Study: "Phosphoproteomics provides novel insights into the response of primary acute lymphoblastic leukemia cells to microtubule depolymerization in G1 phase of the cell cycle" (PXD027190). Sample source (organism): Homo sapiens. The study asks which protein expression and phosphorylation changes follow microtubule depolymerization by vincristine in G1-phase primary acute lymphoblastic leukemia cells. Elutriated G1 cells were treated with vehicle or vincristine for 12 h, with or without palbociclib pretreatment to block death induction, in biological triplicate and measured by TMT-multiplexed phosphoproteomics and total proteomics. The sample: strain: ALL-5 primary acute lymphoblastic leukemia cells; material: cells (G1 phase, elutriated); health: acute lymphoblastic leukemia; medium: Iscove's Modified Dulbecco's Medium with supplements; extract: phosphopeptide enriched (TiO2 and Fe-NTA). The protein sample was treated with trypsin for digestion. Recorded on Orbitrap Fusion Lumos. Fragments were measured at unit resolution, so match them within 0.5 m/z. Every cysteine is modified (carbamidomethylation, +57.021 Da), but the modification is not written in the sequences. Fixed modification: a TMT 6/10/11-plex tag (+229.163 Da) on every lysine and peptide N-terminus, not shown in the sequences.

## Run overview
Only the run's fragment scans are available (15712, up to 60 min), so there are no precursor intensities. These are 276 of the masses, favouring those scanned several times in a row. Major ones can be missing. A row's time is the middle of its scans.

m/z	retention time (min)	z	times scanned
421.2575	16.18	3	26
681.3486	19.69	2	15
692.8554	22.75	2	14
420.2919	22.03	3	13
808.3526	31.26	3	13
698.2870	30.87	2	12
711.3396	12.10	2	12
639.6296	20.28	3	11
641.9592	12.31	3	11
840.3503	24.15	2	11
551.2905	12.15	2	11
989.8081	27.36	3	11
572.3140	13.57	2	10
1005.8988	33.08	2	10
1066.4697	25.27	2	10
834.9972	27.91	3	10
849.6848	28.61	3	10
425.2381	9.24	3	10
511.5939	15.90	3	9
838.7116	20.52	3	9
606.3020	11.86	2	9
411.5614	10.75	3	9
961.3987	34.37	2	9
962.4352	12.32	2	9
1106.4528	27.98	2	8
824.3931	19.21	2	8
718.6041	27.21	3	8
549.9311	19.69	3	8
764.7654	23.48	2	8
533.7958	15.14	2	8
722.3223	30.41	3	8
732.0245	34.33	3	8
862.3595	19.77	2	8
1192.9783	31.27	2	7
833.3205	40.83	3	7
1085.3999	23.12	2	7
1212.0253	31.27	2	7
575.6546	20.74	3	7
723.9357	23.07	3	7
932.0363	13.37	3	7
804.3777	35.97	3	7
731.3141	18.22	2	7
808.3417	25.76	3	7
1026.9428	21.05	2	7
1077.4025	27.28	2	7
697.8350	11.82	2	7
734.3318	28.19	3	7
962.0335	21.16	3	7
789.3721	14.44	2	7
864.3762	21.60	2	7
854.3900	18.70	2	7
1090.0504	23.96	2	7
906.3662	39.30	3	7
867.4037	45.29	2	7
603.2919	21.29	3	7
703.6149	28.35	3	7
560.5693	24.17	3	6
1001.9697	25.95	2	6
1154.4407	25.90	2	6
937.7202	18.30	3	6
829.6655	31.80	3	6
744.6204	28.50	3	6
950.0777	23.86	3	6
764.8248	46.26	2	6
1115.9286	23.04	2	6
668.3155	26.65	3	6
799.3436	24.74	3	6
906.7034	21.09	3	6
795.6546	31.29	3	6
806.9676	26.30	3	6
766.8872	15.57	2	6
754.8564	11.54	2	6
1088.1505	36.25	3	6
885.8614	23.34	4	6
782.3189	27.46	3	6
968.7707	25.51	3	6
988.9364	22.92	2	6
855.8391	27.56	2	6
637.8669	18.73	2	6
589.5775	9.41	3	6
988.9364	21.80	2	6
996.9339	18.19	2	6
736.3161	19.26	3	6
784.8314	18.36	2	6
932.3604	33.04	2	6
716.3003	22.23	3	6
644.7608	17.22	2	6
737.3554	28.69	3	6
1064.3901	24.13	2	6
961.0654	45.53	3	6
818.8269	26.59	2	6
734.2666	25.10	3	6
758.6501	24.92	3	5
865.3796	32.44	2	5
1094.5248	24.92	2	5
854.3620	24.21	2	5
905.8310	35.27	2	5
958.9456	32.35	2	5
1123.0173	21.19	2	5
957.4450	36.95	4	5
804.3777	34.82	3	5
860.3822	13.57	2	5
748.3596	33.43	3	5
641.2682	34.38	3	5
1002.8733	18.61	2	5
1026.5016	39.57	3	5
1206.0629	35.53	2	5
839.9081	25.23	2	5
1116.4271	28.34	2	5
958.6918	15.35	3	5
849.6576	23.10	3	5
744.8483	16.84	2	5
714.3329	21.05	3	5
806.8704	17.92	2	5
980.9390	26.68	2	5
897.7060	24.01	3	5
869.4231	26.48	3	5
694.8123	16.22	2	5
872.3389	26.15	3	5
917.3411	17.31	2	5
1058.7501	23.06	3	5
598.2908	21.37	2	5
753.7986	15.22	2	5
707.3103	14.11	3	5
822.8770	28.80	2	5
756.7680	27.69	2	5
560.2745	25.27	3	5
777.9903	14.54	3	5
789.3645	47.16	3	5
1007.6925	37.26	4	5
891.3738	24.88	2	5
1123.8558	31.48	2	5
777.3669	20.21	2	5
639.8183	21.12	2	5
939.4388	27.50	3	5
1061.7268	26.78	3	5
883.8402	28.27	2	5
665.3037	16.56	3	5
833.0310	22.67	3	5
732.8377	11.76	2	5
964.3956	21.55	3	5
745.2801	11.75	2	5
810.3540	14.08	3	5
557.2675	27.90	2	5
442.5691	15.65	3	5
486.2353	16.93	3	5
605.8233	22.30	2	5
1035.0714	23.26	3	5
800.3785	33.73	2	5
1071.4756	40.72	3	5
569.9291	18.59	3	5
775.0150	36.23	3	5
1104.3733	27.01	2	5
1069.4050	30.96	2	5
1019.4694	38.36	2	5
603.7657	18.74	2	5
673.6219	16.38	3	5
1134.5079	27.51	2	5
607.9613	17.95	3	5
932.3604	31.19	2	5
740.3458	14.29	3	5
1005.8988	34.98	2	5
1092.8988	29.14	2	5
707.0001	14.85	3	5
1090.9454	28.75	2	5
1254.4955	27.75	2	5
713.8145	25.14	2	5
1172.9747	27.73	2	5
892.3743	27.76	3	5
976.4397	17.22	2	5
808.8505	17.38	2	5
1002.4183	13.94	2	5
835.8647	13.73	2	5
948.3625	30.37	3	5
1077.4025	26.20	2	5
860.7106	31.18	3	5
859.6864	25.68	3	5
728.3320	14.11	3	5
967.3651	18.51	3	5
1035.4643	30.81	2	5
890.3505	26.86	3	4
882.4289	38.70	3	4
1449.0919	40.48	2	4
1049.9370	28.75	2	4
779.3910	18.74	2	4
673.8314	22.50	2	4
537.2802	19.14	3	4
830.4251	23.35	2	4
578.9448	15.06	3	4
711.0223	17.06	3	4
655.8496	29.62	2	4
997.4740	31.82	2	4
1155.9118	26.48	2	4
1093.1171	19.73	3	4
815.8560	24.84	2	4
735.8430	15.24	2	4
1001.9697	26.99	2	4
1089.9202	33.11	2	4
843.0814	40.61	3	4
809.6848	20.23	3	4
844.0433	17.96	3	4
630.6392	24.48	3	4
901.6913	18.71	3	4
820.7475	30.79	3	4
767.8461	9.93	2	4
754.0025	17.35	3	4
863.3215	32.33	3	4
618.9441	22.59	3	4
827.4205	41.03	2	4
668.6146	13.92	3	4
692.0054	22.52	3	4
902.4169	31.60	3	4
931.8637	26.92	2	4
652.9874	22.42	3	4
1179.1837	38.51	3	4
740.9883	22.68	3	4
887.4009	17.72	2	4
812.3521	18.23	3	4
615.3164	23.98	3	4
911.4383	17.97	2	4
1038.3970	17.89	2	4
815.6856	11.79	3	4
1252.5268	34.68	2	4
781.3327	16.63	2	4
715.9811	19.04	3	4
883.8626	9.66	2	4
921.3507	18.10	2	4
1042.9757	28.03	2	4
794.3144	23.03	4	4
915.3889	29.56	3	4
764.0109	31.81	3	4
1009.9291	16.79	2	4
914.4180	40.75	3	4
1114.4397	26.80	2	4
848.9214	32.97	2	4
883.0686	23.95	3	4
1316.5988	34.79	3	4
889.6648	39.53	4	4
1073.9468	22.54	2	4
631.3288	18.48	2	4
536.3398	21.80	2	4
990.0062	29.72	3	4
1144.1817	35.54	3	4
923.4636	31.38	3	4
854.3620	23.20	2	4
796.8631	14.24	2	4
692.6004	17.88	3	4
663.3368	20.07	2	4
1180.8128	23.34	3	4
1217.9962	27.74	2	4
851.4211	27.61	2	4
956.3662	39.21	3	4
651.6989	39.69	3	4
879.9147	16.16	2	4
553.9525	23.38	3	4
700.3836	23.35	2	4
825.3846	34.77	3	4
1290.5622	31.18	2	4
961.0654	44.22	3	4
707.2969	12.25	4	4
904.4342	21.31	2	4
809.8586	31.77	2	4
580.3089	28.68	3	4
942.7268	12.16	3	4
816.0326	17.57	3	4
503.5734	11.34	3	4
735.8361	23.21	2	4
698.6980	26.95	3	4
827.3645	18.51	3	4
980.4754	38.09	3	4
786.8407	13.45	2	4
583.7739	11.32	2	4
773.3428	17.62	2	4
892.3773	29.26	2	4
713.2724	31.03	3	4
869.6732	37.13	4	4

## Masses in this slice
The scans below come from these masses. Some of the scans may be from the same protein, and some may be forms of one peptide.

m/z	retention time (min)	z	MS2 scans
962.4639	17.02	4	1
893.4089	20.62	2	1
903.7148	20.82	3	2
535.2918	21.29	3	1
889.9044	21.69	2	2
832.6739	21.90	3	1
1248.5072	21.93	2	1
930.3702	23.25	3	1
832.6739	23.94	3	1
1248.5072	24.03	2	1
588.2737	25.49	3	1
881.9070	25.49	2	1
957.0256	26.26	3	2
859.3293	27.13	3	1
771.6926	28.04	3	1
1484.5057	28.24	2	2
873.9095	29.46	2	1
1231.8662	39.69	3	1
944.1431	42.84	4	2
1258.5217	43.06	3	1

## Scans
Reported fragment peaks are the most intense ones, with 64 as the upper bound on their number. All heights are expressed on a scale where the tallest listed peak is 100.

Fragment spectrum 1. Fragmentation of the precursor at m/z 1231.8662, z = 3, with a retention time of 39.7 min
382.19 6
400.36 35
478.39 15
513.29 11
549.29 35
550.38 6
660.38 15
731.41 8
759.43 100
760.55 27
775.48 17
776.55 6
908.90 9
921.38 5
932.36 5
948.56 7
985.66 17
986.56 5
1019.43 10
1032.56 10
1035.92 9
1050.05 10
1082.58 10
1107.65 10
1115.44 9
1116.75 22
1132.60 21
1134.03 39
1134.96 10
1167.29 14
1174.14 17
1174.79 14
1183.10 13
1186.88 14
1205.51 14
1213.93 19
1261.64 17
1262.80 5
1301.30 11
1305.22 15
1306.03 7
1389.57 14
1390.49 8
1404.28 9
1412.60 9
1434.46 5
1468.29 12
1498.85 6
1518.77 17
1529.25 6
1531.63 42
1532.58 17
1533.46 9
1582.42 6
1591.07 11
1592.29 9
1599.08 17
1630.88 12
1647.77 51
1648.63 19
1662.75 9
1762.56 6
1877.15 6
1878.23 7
Putative peptide: TFAPLPEFEQEEDDGEVTEDS(+79.97)DEDFIQPR
Certainty: high, 95%
Also possible: none
Source protein: E3 ubiquitin-protein ligase TRIM33 (TRIM33, Q9UPN9)
Annotation: 759.43 (b5), 1647.77 (b12 or b26²⁺), 1531.63 (y12), 549.29 (b3), 400.36 (y3), 760.55 (b5 isotope), 1132.60 (b8), 985.66 (b7), 775.48 (y6), 1261.64 (b9), 1518.77 (b11), 1532.58 (y12 isotope), 478.39 (b2), 660.38 (y5), 1468.29 (y24²⁺), 513.29 (y4), 1591.07 (b25²⁺), 1019.43 (y8), 1032.56 (b16²⁺), 908.90 (y15²⁺), 1662.75 (b27-H3PO4²⁺), 1412.60 (y11-H2O), 731.41 (a5), 1582.42 (b25-H2O²⁺), 776.55 (y6 isotope), 382.19 (y3-H2O), 550.38 (b3 isotope), 986.56 (b7 isotope), 1262.80 (b9 isotope)

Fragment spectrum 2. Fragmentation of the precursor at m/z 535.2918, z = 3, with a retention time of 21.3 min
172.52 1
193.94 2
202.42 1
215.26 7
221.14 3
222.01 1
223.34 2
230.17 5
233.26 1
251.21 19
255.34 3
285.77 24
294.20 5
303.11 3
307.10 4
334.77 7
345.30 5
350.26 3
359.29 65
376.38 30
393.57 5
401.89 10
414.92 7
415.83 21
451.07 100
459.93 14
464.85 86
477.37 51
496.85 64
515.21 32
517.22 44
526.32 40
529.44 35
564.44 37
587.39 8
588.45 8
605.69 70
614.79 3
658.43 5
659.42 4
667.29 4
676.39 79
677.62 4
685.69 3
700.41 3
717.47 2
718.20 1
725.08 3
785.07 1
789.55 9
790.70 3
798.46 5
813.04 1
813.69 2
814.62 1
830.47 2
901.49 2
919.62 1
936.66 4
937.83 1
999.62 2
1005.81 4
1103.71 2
Putative peptide: RDS(+79.97)FLAQTK
Certainty: very high, 99%
Also possible: none
Source protein: Telomere-associated protein RIF1 (RIF1, Q5UIP0)
Annotation: 464.85 (b5²⁺), 676.39 (y4), 605.69 (y3 or b8-H2O²⁺), 359.29 (b4-H3PO4²⁺), 477.37 (y2), 564.44 (b7²⁺), 529.44 (p-H2O³⁺), 515.21 (b7-H3PO4²⁺), 376.38 (y1), 285.77 (b3-H3PO4²⁺), 415.83 (b5-H3PO4²⁺), 251.21 (b2²⁺), 459.93 (y6-H2O²⁺), 789.55 (y5), 588.45 (y3-NH3), 587.39 (y3-H2O), 334.77 (b3²⁺), 658.43 (y4-H2O), 798.46 (b4-NH3), 936.66 (y6), 790.70 (y5 isotope), 614.79 (b8²⁺), 193.94 (b1²⁺), 830.47 (b5-H3PO4), 999.62 (b6), 901.49 (b6-H3PO4), 717.47 (b4-H3PO4), 1103.71 (y7), 937.83 (y6 isotope)

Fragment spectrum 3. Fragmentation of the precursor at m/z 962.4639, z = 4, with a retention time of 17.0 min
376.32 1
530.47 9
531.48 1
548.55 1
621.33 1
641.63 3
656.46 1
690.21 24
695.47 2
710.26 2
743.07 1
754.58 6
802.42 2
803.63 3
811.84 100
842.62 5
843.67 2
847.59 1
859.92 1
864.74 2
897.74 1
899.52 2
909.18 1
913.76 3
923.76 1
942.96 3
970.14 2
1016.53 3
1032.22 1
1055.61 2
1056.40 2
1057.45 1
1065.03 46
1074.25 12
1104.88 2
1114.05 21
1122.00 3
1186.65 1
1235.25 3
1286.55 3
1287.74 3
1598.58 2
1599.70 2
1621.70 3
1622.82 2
Putative peptide: ASASRPQPAPADGADPPPAEEPEARPDGEGS(+79.97)PGK
Certainty: high, 90%
Also possible: none
Source protein: Breakpoint cluster region protein (BCR, P11274)
Annotation: 811.84 (b15²⁺), 1065.03 (y18²⁺), 690.21 (b12²⁺), 1074.25 (b31-H3PO4³⁺), 530.47 (y3), 842.62 (y7-H3PO4), 641.63 (y11-H3PO4²⁺), 803.63 (y13²⁺), 1621.70 (b15), 1055.61 (y8), 970.14 (b27³⁺), 1622.82 (b15 isotope), 843.67 (y7-H3PO4 isotope), 531.48 (y3 isotope), 656.46 (y5-H3PO4)

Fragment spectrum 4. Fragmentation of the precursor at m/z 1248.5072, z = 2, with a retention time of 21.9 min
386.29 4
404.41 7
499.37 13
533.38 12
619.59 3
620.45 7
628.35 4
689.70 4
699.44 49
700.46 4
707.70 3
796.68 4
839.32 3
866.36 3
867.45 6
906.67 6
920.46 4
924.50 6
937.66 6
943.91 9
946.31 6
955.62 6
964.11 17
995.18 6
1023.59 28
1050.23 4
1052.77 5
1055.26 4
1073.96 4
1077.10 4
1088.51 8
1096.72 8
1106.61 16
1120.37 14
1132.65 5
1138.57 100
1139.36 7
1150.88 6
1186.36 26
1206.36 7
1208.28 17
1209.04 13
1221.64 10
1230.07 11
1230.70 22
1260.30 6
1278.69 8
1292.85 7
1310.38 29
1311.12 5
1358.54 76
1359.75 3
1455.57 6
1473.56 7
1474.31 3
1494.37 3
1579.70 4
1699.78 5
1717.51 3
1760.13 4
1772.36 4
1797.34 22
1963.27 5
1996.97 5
Putative peptide: SSESSCGVDGDY(+79.97)EDAELNPR
Certainty: very high, 99%
Also possible: none
Source protein: Breakpoint cluster region protein (BCR, P11274)
Annotation: 1138.57 (b9), 1358.54 (y11), 699.44 (y6), 1310.38 (b11), 1023.59 (b8), 1186.36 (y9), 1120.37 (b9-H2O), 499.37 (y4), 533.38 (b3), 404.41 (b2), 620.45 (b4), 1473.56 (y12), 924.50 (b7), 867.45 (b6), 1455.57 (y12-H2O), 700.46 (y6 isotope), 628.35 (y5), 839.32 (a6)

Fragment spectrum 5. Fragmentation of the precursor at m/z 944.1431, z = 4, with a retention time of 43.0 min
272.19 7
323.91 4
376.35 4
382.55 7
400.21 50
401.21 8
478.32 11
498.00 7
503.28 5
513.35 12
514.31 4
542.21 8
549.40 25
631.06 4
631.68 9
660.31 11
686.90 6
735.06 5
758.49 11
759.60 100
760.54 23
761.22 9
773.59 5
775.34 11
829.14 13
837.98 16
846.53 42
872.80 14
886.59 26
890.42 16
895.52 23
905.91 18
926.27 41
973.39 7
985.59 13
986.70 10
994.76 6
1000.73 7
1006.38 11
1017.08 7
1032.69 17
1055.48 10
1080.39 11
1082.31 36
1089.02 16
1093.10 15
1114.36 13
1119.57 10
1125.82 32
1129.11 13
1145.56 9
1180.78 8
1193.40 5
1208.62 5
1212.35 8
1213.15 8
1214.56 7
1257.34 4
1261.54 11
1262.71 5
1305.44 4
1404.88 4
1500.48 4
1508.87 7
Relative to scan 1, this peptide measures about 79.97 Da heavier. The peaks in common include scan 1's b3, b5, b7, b16²⁺, y3, y4, y5 and y6.
Putative peptide: TFAPLPEFEQEEDDGEVT(+79.97)EDS(+79.97)DEDFIQPR
Certainty: high, 90%
Also possible: none
Source protein: E3 ubiquitin-protein ligase TRIM33 (TRIM33, Q9UPN9)
Annotation: 759.60 (b5), 400.21 (y3), 1082.31 (b17²⁺), 549.40 (b3), 760.54 (b5 isotope), 1032.69 (b16²⁺), 985.59 (b7), 513.35 (y4), 1006.38 (y16²⁺), 478.32 (b2), 758.49 (y6-NH3), 775.34 (y6), 660.31 (y5), 1119.57 (y18-H2O²⁺), 986.70 (b7 isotope), 401.21 (y3 isotope), 272.19 (y2), 1508.87 (b24-H3PO4²⁺), 514.31 (y4 isotope)

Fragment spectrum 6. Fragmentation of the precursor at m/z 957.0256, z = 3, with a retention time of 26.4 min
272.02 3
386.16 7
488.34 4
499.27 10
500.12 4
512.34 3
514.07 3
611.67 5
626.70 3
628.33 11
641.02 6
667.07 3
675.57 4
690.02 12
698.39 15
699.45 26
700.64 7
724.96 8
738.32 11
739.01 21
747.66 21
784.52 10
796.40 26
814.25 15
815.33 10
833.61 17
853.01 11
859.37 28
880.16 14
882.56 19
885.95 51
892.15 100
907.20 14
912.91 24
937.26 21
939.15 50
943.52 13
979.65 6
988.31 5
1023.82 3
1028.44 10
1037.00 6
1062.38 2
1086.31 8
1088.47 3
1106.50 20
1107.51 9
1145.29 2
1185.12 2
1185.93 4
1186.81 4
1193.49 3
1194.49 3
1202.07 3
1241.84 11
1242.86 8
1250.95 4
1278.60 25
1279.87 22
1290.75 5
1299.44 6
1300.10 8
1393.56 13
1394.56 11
Compared with scan 4, this peptide measures about 373.06 Da heavier. Shared peaks include that scan's y4, y5 and y6.
Putative peptide: GRS(+79.97)S(+79.97)ES(+79.97)SCGVDGDYEDAELNPR
Certainty: low, 60%
Also possible: GRS(+79.97)S(+79.97)ESS(+79.97)CGVDGDYEDAELNPR - very low, 15%; GRS(+79.97)SES(+79.97)S(+79.97)CGVDGDYEDAELNPR - very low, 15%; GRSS(+79.97)ES(+79.97)S(+79.97)CGVDGDYEDAELNPR - very low, 10%
Source protein: Breakpoint cluster region protein (BCR, P11274)
Annotation (best match): 796.40 (b11²⁺ or y7-H2O), 699.45 (y6), 1278.60 (y11), 739.01 (b10²⁺), 1106.50 (y9), 882.56 (b13²⁺), 833.61 (b13-H3PO4²⁺), 814.25 (y7), 943.52 (y8), 1393.56 (y12), 690.02 (b10-H3PO4²⁺), 628.33 (y5), 1394.56 (y12 isotope), 499.27 (y4), 815.33 (y7 isotope), 1028.44 (b15²⁺), 1107.51 (y9 isotope), 1086.31 (b16²⁺), 386.16 (y3), 700.64 (y6 isotope), 1037.00 (b16-H3PO4²⁺), 979.65 (b15-H3PO4²⁺), 611.67 (b8-H3PO4²⁺), 1250.95 (b20-H3PO4²⁺), 488.34 (b6-H3PO4²⁺), 1185.93 (b18²⁺), 500.12 (y4 isotope), 272.02 (y2), 512.34 (b3-H3PO4), 1088.47 (y9-H2O), 1193.49 (b19-H3PO4²⁺), 1062.38 (b7-H3PO4)

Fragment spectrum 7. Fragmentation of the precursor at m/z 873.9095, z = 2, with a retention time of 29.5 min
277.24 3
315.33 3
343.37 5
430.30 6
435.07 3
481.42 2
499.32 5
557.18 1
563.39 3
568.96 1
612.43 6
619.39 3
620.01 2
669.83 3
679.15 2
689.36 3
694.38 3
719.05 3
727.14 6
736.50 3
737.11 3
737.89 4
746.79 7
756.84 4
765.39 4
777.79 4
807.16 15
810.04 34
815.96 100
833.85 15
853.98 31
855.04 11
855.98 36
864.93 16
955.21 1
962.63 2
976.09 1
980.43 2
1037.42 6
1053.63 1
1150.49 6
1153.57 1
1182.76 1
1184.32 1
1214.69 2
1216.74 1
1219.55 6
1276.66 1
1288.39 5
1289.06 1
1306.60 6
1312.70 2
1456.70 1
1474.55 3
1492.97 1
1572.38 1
Putative peptide: ISS(+79.97)LGSQAMQMER
Certainty: high, 95%
Also possible: none
Source protein: Breakpoint cluster region protein (BCR, P11274)
Annotation: 864.93 (p-H2O²⁺), 1037.42 (y9), 1219.55 (y11-H3PO4), 612.43 (b4-H3PO4), 1306.60 (y12-H3PO4), 1150.49 (y10), 430.30 (b2), 499.32 (b3-H3PO4), 343.37 (b1), 765.39 (y6), 563.39 (y4), 1474.55 (b12-H3PO4), 694.38 (y5), 315.33 (a1), 435.07 (y3), 980.43 (y8), 1214.69 (b10-H3PO4), 1312.70 (b10), 1053.63 (b8)

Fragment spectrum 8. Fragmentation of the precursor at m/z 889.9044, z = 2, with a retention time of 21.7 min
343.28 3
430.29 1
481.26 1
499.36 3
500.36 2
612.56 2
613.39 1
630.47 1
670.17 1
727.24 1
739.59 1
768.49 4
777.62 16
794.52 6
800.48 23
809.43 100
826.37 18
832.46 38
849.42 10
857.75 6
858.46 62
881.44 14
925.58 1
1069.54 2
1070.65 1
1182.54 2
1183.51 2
Putative peptide: ISS(+79.97)LGSQAM(+15.99)QM(+15.99)ER
Certainty: low, 60%
Also possible: ISSLGS(+79.97)QAM(+15.99)QM(+15.99)ER - very low, 25%; IS(+79.97)SLGSQAM(+15.99)QM(+15.99)ER - very low, 5%
Source protein: Breakpoint cluster region protein (BCR, P11274)
Annotation (best match): 826.37 (a6), 343.28 (b1), 499.36 (b3-H3PO4), 1183.51 (b9-NH3), 612.56 (b4-H3PO4), 430.29 (b2)

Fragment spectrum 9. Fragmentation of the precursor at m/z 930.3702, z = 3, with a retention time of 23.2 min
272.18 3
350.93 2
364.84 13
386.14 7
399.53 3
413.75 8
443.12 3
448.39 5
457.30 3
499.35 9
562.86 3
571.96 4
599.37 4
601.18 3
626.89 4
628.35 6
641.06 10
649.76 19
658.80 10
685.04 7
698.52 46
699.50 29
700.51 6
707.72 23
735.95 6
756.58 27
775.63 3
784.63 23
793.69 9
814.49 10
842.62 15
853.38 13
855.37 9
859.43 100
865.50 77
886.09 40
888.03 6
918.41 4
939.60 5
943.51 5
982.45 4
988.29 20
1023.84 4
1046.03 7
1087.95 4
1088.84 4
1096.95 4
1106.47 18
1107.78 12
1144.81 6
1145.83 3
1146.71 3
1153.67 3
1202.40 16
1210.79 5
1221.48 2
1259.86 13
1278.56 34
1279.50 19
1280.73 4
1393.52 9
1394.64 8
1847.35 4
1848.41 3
Putative peptide: GRS(+79.97)SESS(+79.97)CGVDGDYEDAELNPR
Certainty: very low, 25%
Also possible: GRS(+79.97)SES(+79.97)SCGVDGDYEDAELNPR - very low, 25%; GRSS(+79.97)ESS(+79.97)CGVDGDYEDAELNPR - very low, 25%; GRSS(+79.97)ES(+79.97)SCGVDGDYEDAELNPR - very low, 20%
Source protein: Breakpoint cluster region protein (BCR, P11274)
Annotation (best match): 698.52 (b10²⁺), 1278.56 (y11), 756.58 (b11²⁺), 784.63 (b12²⁺), 707.72 (b11-H3PO4²⁺), 988.29 (b15²⁺), 1106.47 (y9), 1202.40 (b19²⁺), 842.62 (b13²⁺), 1259.86 (b20²⁺), 364.84 (b5-H3PO4²⁺), 814.49 (y7), 499.35 (y4), 1393.52 (y12), 855.37 (y15²⁺), 793.69 (b13-H3PO4²⁺), 1394.64 (y12 isotope), 413.75 (b5²⁺), 1046.03 (b16²⁺), 386.14 (y3), 735.95 (b12-H3PO4²⁺), 628.35 (y5), 943.51 (y8), 1210.79 (b20-H3PO4²⁺), 939.60 (b15-H3PO4²⁺), 571.96 (b8-H3PO4²⁺), 599.37 (b4-H3PO4), 1096.95 (b18-H3PO4²⁺), 443.12 (b2), 1153.67 (b19-H3PO4²⁺), 272.18 (y2), 457.30 (b6²⁺), 1221.48 (y10)

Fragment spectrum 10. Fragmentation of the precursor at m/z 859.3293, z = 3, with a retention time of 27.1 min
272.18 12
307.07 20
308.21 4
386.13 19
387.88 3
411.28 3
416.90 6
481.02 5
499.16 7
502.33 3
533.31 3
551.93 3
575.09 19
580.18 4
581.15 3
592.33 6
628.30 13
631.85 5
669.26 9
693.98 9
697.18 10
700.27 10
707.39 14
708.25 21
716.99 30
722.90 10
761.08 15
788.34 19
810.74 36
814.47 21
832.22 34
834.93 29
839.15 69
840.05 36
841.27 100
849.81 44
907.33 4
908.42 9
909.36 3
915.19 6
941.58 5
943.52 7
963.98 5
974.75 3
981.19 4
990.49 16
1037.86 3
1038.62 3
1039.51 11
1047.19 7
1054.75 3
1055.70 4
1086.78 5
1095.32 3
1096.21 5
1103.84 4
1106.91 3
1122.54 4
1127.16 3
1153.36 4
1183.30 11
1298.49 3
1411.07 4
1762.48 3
Compared with scan 4, this peptide measures about 79.97 Da heavier. Shared peaks include that scan's b3, y4 and y5. Moved by the same mass: that scan's b4 to 700.27.
Putative peptide: SSES(+79.97)S(+79.97)CGVDGDYEDAELNPR
Certainty: moderate, 80%
Also possible: none
Source protein: Breakpoint cluster region protein (BCR, P11274), if the peptide is right
Annotation: 814.47 (y7), 386.13 (y3), 990.49 (b16-H3PO4²⁺), 628.30 (y5), 272.18 (y2), 1039.51 (b16²⁺), 1183.30 (b8), 700.27 (b4), 697.18 (y12²⁺), 669.26 (b10-H2O²⁺), 499.16 (y4), 943.52 (y8), 1103.84 (b18-H3PO4²⁺), 1298.49 (b9), 974.75 (b15²⁺), 1037.86 (y18-H3PO4²⁺), 533.31 (b3), 1762.48 (b13)

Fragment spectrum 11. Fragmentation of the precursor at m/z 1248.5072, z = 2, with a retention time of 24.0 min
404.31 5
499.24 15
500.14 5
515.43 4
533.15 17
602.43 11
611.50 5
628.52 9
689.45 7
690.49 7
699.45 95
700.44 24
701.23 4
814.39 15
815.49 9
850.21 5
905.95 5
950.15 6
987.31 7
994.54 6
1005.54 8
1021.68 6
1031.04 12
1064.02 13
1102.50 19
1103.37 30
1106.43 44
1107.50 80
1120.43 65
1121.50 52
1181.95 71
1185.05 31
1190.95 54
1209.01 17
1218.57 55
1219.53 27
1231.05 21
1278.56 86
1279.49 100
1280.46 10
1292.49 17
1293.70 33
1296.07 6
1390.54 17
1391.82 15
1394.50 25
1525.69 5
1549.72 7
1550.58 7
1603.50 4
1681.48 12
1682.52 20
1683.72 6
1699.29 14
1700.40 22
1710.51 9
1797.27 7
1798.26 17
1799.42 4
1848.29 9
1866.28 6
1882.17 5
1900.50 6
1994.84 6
The same precursor as scan 4, but 2 min later. A modification may sit on another residue here, which would move the fragments between the two sites. Shared peaks include scan 4's b2, b3, y4, y5 and y6.
Putative peptide: SSES(+79.97)SCGVDGDYEDAELNPR
Certainty: low, 60%
Also possible: SSESS(+79.97)CGVDGDYEDAELNPR - very low, 30%; SS(+79.97)ESSCGVDGDYEDAELNPR - very low, 5%
Source protein: Breakpoint cluster region protein (BCR, P11274)
Annotation (best match): 699.45 (y6), 1278.56 (y11), 1120.43 (b9-H3PO4), 1218.57 (b9), 1121.50 (b9-H3PO4 isotope), 1106.43 (y9), 1103.37 (b8), 1219.53 (b9 isotope), 1682.52 (b13), 533.15 (b3), 1292.49 (b11-H3PO4), 1390.54 (b11), 814.39 (y7), 499.24 (y4), 602.43 (b4-H3PO4 or y10-H2O²⁺), 815.49 (y7 isotope), 628.52 (y5), 1005.54 (b8-H3PO4), 987.31 (b7-NH3), 689.45 (b5-H3PO4), 1550.58 (y14 isotope), 1549.72 (y14), 1994.84 (y18-H3PO4), 1525.69 (a12), 500.14 (y4 isotope), 404.31 (b2), 515.43 (b3-H2O)

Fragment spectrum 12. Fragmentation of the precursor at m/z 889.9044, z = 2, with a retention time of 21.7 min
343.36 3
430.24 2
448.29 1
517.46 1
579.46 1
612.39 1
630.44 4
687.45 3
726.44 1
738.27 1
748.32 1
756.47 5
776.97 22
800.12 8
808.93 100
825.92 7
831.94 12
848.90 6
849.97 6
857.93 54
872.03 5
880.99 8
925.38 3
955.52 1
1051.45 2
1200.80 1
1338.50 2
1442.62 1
Putative peptide: ISSLGS(+79.97)QAM(+15.99)QM(+15.99)ER
Certainty: high, 90%
Also possible: none
Source protein: Breakpoint cluster region protein (BCR, P11274)
Annotation: 880.99 (p-H2O²⁺), 756.47 (b6-H3PO4), 630.44 (b4), 343.36 (b1), 687.45 (b5), 925.38 (y7), 1051.45 (y9-H3PO4), 1338.50 (y12-H3PO4), 517.46 (b3), 726.44 (y5), 579.46 (y4), 955.52 (b8-H3PO4)

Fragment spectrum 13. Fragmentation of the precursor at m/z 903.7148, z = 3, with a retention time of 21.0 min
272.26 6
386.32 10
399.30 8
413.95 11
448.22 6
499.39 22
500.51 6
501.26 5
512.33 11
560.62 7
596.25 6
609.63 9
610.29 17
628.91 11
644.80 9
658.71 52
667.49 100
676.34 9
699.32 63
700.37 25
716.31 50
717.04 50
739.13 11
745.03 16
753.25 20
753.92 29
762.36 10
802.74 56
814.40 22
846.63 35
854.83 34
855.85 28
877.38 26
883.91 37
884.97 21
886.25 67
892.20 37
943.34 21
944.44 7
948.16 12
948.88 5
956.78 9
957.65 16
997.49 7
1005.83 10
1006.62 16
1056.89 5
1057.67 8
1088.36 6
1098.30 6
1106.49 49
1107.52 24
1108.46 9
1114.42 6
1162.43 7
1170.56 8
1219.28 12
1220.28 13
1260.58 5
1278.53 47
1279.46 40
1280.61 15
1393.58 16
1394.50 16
Putative peptide: GRSSESS(+79.97)CGVDGDYEDAELNPR
Certainty: very low, 30%
Also possible: GRSS(+79.97)ESSCGVDGDYEDAELNPR - very low, 30%; GRSSES(+79.97)SCGVDGDYEDAELNPR - very low, 25%; GRS(+79.97)SESSCGVDGDYEDAELNPR - very low, 15%
Source protein: Breakpoint cluster region protein (BCR, P11274)
Annotation (best match): 667.49 (b11-H3PO4²⁺), 699.32 (y6), 802.74 (b13²⁺), 658.71 (b10²⁺), 716.31 (b11²⁺), 1106.49 (y9), 1278.53 (y11), 1279.46 (y11 isotope), 883.91 (b14²⁺), 700.37 (y6 isotope), 1107.52 (y9 isotope), 814.40 (y7), 499.39 (y4), 943.34 (y8), 753.25 (b13-H3PO4²⁺), 1394.50 (y12 isotope), 745.03 (b12²⁺), 1393.58 (y12), 948.16 (b15²⁺), 1219.28 (b21-H3PO4²⁺ or b20²⁺), 512.33 (b3-H2O), 1005.83 (b16²⁺), 386.32 (y3), 609.63 (b10-H3PO4²⁺ or b9²⁺), 956.78 (b16-H3PO4²⁺), 1170.56 (b20-H3PO4²⁺), 560.62 (b9-H3PO4²⁺), 944.44 (y8 isotope), 1162.43 (b19²⁺), 272.26 (y2), 500.51 (y4 isotope), 1056.89 (b18-H3PO4²⁺), 1260.58 (y11-H2O)

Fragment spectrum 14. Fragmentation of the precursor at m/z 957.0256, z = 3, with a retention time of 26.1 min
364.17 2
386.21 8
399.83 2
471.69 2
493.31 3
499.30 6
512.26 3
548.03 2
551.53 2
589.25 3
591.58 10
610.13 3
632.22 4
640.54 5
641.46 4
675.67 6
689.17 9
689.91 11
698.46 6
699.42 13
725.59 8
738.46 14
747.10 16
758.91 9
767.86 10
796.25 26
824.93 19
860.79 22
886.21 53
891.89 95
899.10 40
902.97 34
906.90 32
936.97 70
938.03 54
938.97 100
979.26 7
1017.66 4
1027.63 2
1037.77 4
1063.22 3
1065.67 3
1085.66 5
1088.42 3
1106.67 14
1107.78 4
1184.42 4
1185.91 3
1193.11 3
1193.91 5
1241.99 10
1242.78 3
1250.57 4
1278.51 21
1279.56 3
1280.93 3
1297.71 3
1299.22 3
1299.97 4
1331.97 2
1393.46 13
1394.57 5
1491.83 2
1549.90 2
Putative peptide: GRSS(+79.97)ES(+79.97)S(+79.97)CGVDGDYEDAELNPR
Certainty: very low, 30%
Also possible: GRS(+79.97)SES(+79.97)S(+79.97)CGVDGDYEDAELNPR - very low, 25%; GRS(+79.97)S(+79.97)ES(+79.97)SCGVDGDYEDAELNPR - very low, 25%; GRS(+79.97)S(+79.97)ESS(+79.97)CGVDGDYEDAELNPR - very low, 20%
Source protein: Breakpoint cluster region protein (BCR, P11274)
Annotation (best match): 938.97 (y16²⁺), 796.25 (b11²⁺ or y7-H2O), 1278.51 (y11), 824.93 (b12²⁺), 747.10 (y13²⁺), 1106.67 (y9), 1393.46 (y12), 699.42 (y6), 689.91 (b10-H3PO4²⁺), 689.17 (b9²⁺), 386.21 (y3), 979.26 (b15-H3PO4²⁺), 499.30 (y4), 1394.57 (y12 isotope), 1193.91 (b19-H3PO4²⁺), 1250.57 (b20-H3PO4²⁺), 1107.78 (y9 isotope), 1185.91 (b18²⁺), 1299.22 (b21-H3PO4²⁺), 512.26 (b3-H2O), 1088.42 (y9-H2O)

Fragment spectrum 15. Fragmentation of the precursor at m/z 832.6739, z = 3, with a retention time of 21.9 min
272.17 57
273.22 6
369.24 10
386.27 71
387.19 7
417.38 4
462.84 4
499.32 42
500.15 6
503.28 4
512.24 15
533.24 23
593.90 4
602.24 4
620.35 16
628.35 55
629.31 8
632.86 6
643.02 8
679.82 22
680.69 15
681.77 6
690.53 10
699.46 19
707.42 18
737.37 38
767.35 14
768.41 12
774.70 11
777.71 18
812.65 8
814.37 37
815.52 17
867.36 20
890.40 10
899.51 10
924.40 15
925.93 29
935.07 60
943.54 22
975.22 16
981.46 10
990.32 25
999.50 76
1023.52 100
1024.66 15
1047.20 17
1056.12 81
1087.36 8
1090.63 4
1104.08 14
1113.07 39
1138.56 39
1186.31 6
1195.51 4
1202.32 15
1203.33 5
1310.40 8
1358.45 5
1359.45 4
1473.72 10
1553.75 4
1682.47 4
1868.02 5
The same neutral mass as scan 4, in a different charge state and at about the same time. The peaks in common include that scan's b7, b8, b9, y4, y5, y6, y11 and y12.
Putative peptide: SSESSCGVDGDY(+79.97)EDAELNPR
Certainty: very high, 99%
Also possible: none
Source protein: Breakpoint cluster region protein (BCR, P11274)
Annotation: 1023.52 (b8), 1056.12 (b17²⁺), 999.50 (b16²⁺), 386.27 (y3), 935.07 (b15²⁺), 272.17 (y2), 628.35 (y5), 499.32 (y4), 1138.56 (b9), 1113.07 (b18²⁺), 737.37 (y12²⁺), 814.37 (y7), 925.93 (b15-H2O²⁺), 990.32 (b16-H2O²⁺), 533.24 (b3), 679.82 (y11²⁺), 943.54 (y8), 867.36 (b6), 699.46 (y6), 707.42 (b5), 777.71 (b12²⁺ or y13-H2O²⁺), 1047.20 (y18²⁺ or b17-H2O²⁺), 620.35 (b4), 924.40 (b7), 512.24 (b8²⁺), 1024.66 (b8 isotope), 1104.08 (b18-H2O²⁺), 899.51 (b14²⁺), 369.24 (y3-NH3), 890.40 (b14-H2O²⁺), 1473.72 (y12), 629.31 (y5 isotope), 387.19 (y3 isotope), 500.15 (y4 isotope), 1358.45 (y11), 1090.63 (y19²⁺), 462.84 (b7²⁺), 1359.45 (y11 isotope), 1553.75 (b12), 602.24 (b4-H2O), 1195.51 (b10), 593.90 (y9²⁺)

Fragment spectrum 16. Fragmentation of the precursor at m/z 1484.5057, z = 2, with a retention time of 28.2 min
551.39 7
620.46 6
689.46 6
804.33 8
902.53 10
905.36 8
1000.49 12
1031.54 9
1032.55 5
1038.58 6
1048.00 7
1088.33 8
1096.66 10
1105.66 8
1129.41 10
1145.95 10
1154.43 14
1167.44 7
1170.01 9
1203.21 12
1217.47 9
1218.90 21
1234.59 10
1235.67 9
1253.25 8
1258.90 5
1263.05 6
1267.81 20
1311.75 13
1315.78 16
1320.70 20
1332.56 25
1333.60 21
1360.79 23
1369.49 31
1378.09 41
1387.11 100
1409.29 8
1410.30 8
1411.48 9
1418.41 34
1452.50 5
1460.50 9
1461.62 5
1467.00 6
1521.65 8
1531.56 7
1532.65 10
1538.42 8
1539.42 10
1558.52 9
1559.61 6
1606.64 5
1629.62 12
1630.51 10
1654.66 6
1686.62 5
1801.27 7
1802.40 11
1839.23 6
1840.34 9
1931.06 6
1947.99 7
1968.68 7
Putative peptide: AIHS(+79.97)S(+79.97)DEGEDQAGDEDEDDEWDD
Certainty: very high, 99%
Also possible: none
Source protein: Actin nucleation-promoting factor WAS (WAS, P42768)
Annotation: 1418.41 (b22²⁺), 1369.49 (b22-H3PO4²⁺), 1332.56 (b10-H3PO4), 1360.79 (b21²⁺), 1333.60 (b10-H3PO4 isotope), 1267.81 (b20²⁺), 1315.78 (b9), 1311.75 (b21-H3PO4²⁺), 1629.62 (b12), 1203.21 (b19²⁺), 1000.49 (b6), 1630.51 (b12 isotope), 902.53 (b6-H3PO4), 1129.41 (b7), 1096.66 (b18-H3PO4²⁺), 1460.50 (b11-H3PO4), 1411.48 (y12 isotope), 1217.47 (b9-H3PO4), 1031.54 (b7-H3PO4), 1558.52 (b11), 1410.30 (y12), 1521.65 (y13-NH3), 1538.42 (y13), 1088.33 (b8-H3PO4), 905.36 (y7-H2O), 551.39 (b3), 1968.68 (y17), 1947.99 (b16-H3PO4), 1167.44 (y9), 1531.56 (b12-H3PO4), 1559.61 (b11 isotope), 1038.58 (y8), 620.46 (b4-H3PO4), 1686.62 (b13), 1461.62 (b11-H3PO4 isotope), 1032.55 (b7-H3PO4 isotope)

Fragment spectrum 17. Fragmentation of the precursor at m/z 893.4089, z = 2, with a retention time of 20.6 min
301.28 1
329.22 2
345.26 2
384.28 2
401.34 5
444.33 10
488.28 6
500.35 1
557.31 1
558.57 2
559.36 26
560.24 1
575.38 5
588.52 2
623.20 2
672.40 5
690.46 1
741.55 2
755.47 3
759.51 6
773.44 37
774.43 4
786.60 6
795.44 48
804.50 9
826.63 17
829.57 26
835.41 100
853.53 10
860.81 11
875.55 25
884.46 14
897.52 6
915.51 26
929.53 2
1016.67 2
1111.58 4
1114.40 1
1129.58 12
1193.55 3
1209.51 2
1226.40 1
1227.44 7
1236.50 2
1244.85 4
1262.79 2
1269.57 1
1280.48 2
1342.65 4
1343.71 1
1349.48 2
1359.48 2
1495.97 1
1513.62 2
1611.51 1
Putative peptide: VDDLSSS(+79.97)PTSSPER
Certainty: moderate, 65%
Also possible: VDDLSS(+79.97)SPTSSPER - very low, 30%
Source protein: DDB1- and CUL4-associated factor 5 (DCAF5, Q96JK2)
Annotation (best match): 773.44 (y7), 829.57 (b6-NH3), 559.36 (b3), 915.51 (b7-H3PO4), 884.46 (p-H2O²⁺), 1129.58 (y11-H3PO4), 444.33 (b2), 1227.44 (y11), 488.28 (y4), 759.51 (b5), 672.40 (b4), 575.38 (y5), 401.34 (y3), 1342.65 (y12), 774.43 (y7 isotope), 1193.55 (b9-H2O), 755.47 (y7-H2O), 929.53 (y9-H3PO4), 301.28 (a1), 1343.71 (y12 isotope), 560.24 (b3 isotope)

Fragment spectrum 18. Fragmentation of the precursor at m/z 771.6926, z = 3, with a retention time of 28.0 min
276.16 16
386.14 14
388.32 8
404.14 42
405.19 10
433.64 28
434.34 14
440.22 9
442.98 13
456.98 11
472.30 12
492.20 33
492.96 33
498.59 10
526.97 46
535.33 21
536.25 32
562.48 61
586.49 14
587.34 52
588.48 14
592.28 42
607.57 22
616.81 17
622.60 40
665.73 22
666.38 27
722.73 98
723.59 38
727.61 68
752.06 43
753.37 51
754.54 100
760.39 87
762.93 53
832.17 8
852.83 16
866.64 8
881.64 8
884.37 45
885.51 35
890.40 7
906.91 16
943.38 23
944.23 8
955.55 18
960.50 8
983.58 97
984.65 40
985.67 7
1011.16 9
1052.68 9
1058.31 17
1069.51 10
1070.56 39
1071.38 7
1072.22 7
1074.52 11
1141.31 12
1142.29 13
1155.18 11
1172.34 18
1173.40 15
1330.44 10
Putative peptide: ELDPSLVSANDS(+79.97)PSGMQTR
Certainty: moderate, 75%
Also possible: ELDPSLVSANDSPS(+79.97)GMQTR - very low, 25%
Source protein: Telomere-associated protein RIF1 (RIF1, Q5UIP0)
Annotation (best match): 983.58 (b7), 760.39 (b12-H2O²⁺), 562.48 (b9-H2O²⁺), 587.34 (b3), 753.37 (b5-H2O), 884.37 (b6), 404.14 (y3), 592.28 (y5), 984.65 (b7 isotope), 622.60 (y11²⁺), 1070.56 (b8), 666.38 (b4-H2O or y13-H3PO4²⁺), 943.38 (y8), 665.73 (y12²⁺), 535.33 (y4), 1172.34 (y10), 955.55 (b16²⁺ or a7), 616.81 (y12-H3PO4²⁺), 1058.31 (y9), 906.91 (b16-H3PO4²⁺), 276.16 (y2), 1173.40 (y10 isotope), 386.14 (y3-H2O or b5²⁺), 588.48 (b3 isotope), 442.98 (b6²⁺), 472.30 (b2), 1074.52 (y10-H3PO4), 1330.44 (y12), 405.19 (y3 isotope), 960.50 (y9-H3PO4), 944.23 (y8 isotope), 1071.38 (b8 isotope), 890.40 (b15²⁺)

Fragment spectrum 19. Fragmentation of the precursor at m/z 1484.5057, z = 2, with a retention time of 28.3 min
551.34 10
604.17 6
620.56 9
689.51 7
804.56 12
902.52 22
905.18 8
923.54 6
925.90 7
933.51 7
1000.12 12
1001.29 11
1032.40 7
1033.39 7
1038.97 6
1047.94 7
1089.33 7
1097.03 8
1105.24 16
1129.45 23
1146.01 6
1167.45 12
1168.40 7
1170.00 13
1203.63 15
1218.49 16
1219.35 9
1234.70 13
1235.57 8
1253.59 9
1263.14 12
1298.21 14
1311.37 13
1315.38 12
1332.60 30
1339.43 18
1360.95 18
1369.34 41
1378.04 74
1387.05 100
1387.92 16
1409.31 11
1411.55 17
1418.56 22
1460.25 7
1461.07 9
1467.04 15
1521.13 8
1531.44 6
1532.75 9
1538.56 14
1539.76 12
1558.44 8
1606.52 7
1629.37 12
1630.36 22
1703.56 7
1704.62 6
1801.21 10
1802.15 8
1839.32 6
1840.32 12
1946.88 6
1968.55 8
Same precursor as scan 16 and at about the same time. Recurring here: that scan's b3, b7, b9, b11, y9, y13 and y17.
Putative peptide: AIHS(+79.97)S(+79.97)DEGEDQAGDEDEDDEWDD
Certainty: very high, 99%
Also possible: none
Source protein: Actin nucleation-promoting factor WAS (WAS, P42768)
Annotation: 1369.34 (b22-H3PO4²⁺), 1332.60 (b10-H3PO4), 1129.45 (b7), 902.52 (b6-H3PO4), 1339.43 (y11), 1218.49 (b20-H3PO4²⁺), 1538.56 (y13), 1539.76 (y13 isotope), 1167.45 (y9), 1315.38 (b9), 551.34 (b3), 1558.44 (b11), 1968.55 (y17), 1703.56 (b14-H3PO4), 1038.97 (b17-H3PO4²⁺), 1704.62 (b14-H3PO4 isotope)

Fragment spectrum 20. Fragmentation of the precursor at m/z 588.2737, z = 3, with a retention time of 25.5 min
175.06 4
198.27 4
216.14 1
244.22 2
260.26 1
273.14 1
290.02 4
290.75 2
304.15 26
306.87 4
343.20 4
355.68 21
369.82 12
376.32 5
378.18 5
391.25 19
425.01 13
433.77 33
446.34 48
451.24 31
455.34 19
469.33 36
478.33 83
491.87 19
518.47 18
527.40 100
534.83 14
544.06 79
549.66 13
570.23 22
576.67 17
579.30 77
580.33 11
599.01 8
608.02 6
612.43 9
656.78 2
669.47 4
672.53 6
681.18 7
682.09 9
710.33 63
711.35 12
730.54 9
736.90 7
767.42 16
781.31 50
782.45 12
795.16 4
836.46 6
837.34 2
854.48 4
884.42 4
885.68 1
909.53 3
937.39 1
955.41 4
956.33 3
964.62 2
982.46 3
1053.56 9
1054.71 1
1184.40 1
Compared with scan 12, this peptide measures about 15.99 Da lighter. The peaks in common include that scan's b1 and y4. Moved by the same mass: scan 12's y5 to 710.33, y7 to 909.53.
Putative peptide: IS(+79.97)SLGSQAMQM(+15.99)ER
Certainty: low, 60%
Also possible: ISS(+79.97)LGSQAMQM(+15.99)ER - low, 40%
Source protein: Breakpoint cluster region protein (BCR, P11274)
Annotation (best match): 527.40 (y9²⁺ or b8²⁺), 478.33 (b8-H3PO4²⁺), 544.06 (b9-H3PO4²⁺), 579.30 (y4), 710.33 (y5), 781.31 (y6), 446.34 (y7-H2O²⁺), 451.24 (y3), 304.15 (y2), 355.68 (y5²⁺ or b4²⁺), 455.34 (y7²⁺), 491.87 (b7²⁺), 391.25 (y6²⁺), 518.47 (b8-H2O²⁺ or y9-H2O²⁺), 767.42 (b5), 782.45 (y6 isotope), 711.35 (y5 isotope), 580.33 (y4 isotope), 1053.56 (b8 or y9), 612.43 (b4-H3PO4), 730.54 (b11²⁺), 836.46 (b6-H2O), 608.02 (b10-H3PO4²⁺), 669.47 (b5-H3PO4), 854.48 (b6), 175.06 (y1), 343.20 (b1), 795.16 (b12²⁺), 982.46 (b7), 909.53 (y7), 656.78 (b10²⁺), 837.34 (b6-H2O isotope)

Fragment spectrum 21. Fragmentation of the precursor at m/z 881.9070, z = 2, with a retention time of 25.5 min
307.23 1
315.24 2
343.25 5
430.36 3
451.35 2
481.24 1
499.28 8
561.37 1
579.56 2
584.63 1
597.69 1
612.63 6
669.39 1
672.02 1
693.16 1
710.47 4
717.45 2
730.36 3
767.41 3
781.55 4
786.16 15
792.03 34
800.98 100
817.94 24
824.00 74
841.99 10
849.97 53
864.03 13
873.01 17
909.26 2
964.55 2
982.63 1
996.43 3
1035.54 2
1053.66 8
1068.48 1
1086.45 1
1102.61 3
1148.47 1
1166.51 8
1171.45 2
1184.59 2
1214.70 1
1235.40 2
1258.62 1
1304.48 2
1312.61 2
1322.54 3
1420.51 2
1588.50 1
Compared with scan 7, the neutral mass is about 16.00 Da heavier. The peaks in common include scan 7's b1 and b2. Shifted by that mass: that scan's y6 to 781.55, y8 to 996.43.
Putative peptide: ISS(+79.97)LGSQAMQM(+15.99)ER
Certainty: high, 95%
Also possible: none
Source protein: Breakpoint cluster region protein (BCR, P11274)
Annotation: 873.01 (p-H2O²⁺), 499.28 (b3-H3PO4), 1053.66 (b8 or y9), 612.63 (b4-H3PO4), 343.25 (b1), 781.55 (y6), 430.36 (b2), 767.41 (b5), 1322.54 (y12-H3PO4), 996.43 (y8), 315.24 (a1), 1184.59 (b9), 669.39 (b5-H3PO4), 1214.70 (b10-H3PO4)

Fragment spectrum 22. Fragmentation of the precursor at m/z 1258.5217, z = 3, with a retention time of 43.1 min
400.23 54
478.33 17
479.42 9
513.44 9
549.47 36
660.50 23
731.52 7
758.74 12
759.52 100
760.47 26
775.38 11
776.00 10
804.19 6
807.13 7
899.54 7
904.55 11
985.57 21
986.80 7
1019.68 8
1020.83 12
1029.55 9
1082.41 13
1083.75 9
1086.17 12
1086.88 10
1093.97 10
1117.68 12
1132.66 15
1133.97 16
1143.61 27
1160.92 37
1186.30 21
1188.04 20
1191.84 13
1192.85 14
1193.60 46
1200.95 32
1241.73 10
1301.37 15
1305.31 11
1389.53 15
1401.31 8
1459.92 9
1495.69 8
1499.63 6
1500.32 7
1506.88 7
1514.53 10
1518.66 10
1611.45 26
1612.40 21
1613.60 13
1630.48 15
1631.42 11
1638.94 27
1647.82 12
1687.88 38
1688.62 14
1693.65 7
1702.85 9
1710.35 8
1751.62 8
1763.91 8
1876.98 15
The same neutral mass as scan 5, in a different charge state and at about the same time. Recurring here: that scan's b3, b5, b7, b17²⁺, y3, y4, y5 and y6.
Putative peptide: TFAPLPEFEQEEDDGEVT(+79.97)EDS(+79.97)DEDFIQPR
Certainty: very high, 99%
Also possible: none
Source protein: E3 ubiquitin-protein ligase TRIM33 (TRIM33, Q9UPN9)
Annotation: 759.52 (b5), 400.23 (y3), 1687.88 (b26²⁺), 549.47 (b3), 1638.94 (b26-H3PO4²⁺), 1611.45 (y12), 760.47 (b5 isotope), 660.50 (y5), 1612.40 (y12 isotope), 1186.30 (y9), 985.57 (b7), 1188.04 (b19-H3PO4²⁺), 478.33 (b2), 1132.66 (b8), 1389.53 (b10), 1301.37 (y10), 1192.85 (y19²⁺), 1082.41 (b17²⁺), 1647.82 (b12), 775.38 (y6), 904.55 (y7), 1518.66 (b11), 1702.85 (b27-H3PO4²⁺), 1459.92 (y23²⁺), 513.44 (y4), 1019.68 (y8), 807.13 (y13-H3PO4²⁺), 1693.65 (y13-NH3), 1500.32 (b23²⁺), 731.52 (a5)

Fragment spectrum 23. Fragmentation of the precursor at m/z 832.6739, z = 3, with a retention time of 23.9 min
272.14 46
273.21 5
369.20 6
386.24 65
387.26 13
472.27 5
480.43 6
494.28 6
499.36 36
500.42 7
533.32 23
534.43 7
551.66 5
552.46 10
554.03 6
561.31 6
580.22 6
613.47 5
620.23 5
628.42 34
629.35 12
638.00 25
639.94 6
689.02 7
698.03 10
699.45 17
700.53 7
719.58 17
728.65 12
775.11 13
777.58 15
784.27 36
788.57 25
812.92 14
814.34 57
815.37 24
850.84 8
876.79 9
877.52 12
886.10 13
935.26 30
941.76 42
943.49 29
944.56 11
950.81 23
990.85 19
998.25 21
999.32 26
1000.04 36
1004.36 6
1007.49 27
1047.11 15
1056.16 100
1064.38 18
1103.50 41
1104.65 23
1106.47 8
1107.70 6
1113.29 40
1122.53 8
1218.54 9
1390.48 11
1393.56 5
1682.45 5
The same precursor as scan 15, but 2 min later. A modification may sit on another residue here, which would move the fragments between the two sites. Shared peaks include that scan's b18²⁺, y2, y3, y4, y5, y6, y7 and y8.
Putative peptide: SSESS(+79.97)CGVDGDYEDAELNPR
Certainty: moderate, 70%
Also possible: SSES(+79.97)SCGVDGDYEDAELNPR - very low, 20%
Source protein: Breakpoint cluster region protein (BCR, P11274)
Annotation (best match): 1056.16 (b17²⁺), 386.24 (y3), 814.34 (y7), 272.14 (y2), 1103.50 (b8), 1113.29 (b18²⁺), 499.36 (y4), 628.42 (y5), 935.26 (b15²⁺), 943.49 (y8), 999.32 (b16²⁺), 815.37 (y7 isotope), 1104.65 (b8 isotope), 533.32 (b3), 950.81 (b16-H3PO4²⁺), 998.25 (y18-H3PO4²⁺), 990.85 (b16-H2O²⁺ or b16-NH3²⁺), 1064.38 (b18-H3PO4²⁺), 699.45 (y6), 1047.11 (y18²⁺ or b17-H2O²⁺), 777.58 (b12²⁺), 387.26 (y3 isotope), 886.10 (b15-H3PO4²⁺), 629.35 (y5 isotope), 728.65 (b12-H3PO4²⁺), 944.56 (y8 isotope), 1390.48 (b11), 552.46 (b8²⁺), 1218.54 (b9), 1106.47 (y9), 534.43 (b3 isotope), 500.42 (y4 isotope), 700.53 (y6 isotope), 554.03 (y9²⁺), 369.20 (y3-NH3), 1004.36 (b7), 639.94 (y11²⁺), 1393.56 (y12), 620.23 (b4), 472.27 (y8²⁺)

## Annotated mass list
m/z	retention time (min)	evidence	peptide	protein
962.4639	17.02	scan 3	ASASRPQPAPADGADPPPAEEPEARPDGEGS(+79.97)PGK	BCR
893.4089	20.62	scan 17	VDDLSSS(+79.97)PTSSPER (site uncertain)	DCAF5
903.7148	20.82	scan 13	GRSSESS(+79.97)CGVDGDYEDAELNPR (site uncertain)	BCR
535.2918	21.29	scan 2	RDS(+79.97)FLAQTK	RIF1
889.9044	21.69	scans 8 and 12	ISSLGS(+79.97)QAM(+15.99)QM(+15.99)ER	BCR
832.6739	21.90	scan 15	SSESSCGVDGDY(+79.97)EDAELNPR	BCR
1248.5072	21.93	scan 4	SSESSCGVDGDY(+79.97)EDAELNPR	BCR
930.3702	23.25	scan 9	GRS(+79.97)SESS(+79.97)CGVDGDYEDAELNPR (site uncertain)	BCR
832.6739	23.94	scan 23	SSESS(+79.97)CGVDGDYEDAELNPR (site uncertain)	BCR
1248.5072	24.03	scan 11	SSES(+79.97)SCGVDGDYEDAELNPR (site uncertain)	BCR
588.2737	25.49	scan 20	IS(+79.97)SLGSQAMQM(+15.99)ER (site uncertain)	BCR
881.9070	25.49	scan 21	ISS(+79.97)LGSQAMQM(+15.99)ER	BCR
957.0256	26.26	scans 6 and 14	GRS(+79.97)S(+79.97)ES(+79.97)SCGVDGDYEDAELNPR (site uncertain)	BCR
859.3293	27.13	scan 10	SSES(+79.97)S(+79.97)CGVDGDYEDAELNPR (uncertain)	BCR, if the peptide is right
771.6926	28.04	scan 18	ELDPSLVSANDS(+79.97)PSGMQTR (site uncertain)	RIF1
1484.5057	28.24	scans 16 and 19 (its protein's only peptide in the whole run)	AIHS(+79.97)S(+79.97)DEGEDQAGDEDEDDEWDD	WAS (rests on one peptide)
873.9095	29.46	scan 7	ISS(+79.97)LGSQAMQMER	BCR
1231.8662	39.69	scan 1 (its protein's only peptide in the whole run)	TFAPLPEFEQEEDDGEVTEDS(+79.97)DEDFIQPR	TRIM33 (rests on one peptide)
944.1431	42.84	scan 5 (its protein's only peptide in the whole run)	TFAPLPEFEQEEDDGEVT(+79.97)EDS(+79.97)DEDFIQPR	TRIM33 (rests on one peptide)
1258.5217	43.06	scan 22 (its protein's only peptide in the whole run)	TFAPLPEFEQEEDDGEVT(+79.97)EDS(+79.97)DEDFIQPR	TRIM33 (rests on one peptide)

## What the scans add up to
- Scans 2 and 18: 2 peptides of Telomere-associated protein RIF1 (RIF1, Q5UIP0). These scans cover residues 1006-1014 and 2150-2168 of its 2472 residues.
- Scans 3, 4, 6, 7, 8, 9, 11, 12, 13, 14, 15, 20, 21 and 23: 4 peptides of Breakpoint cluster region protein (BCR, P11274). These scans cover residues 92-125, 200-212 and 233-254 of its 1271 residues. Scan 10 may belong here too.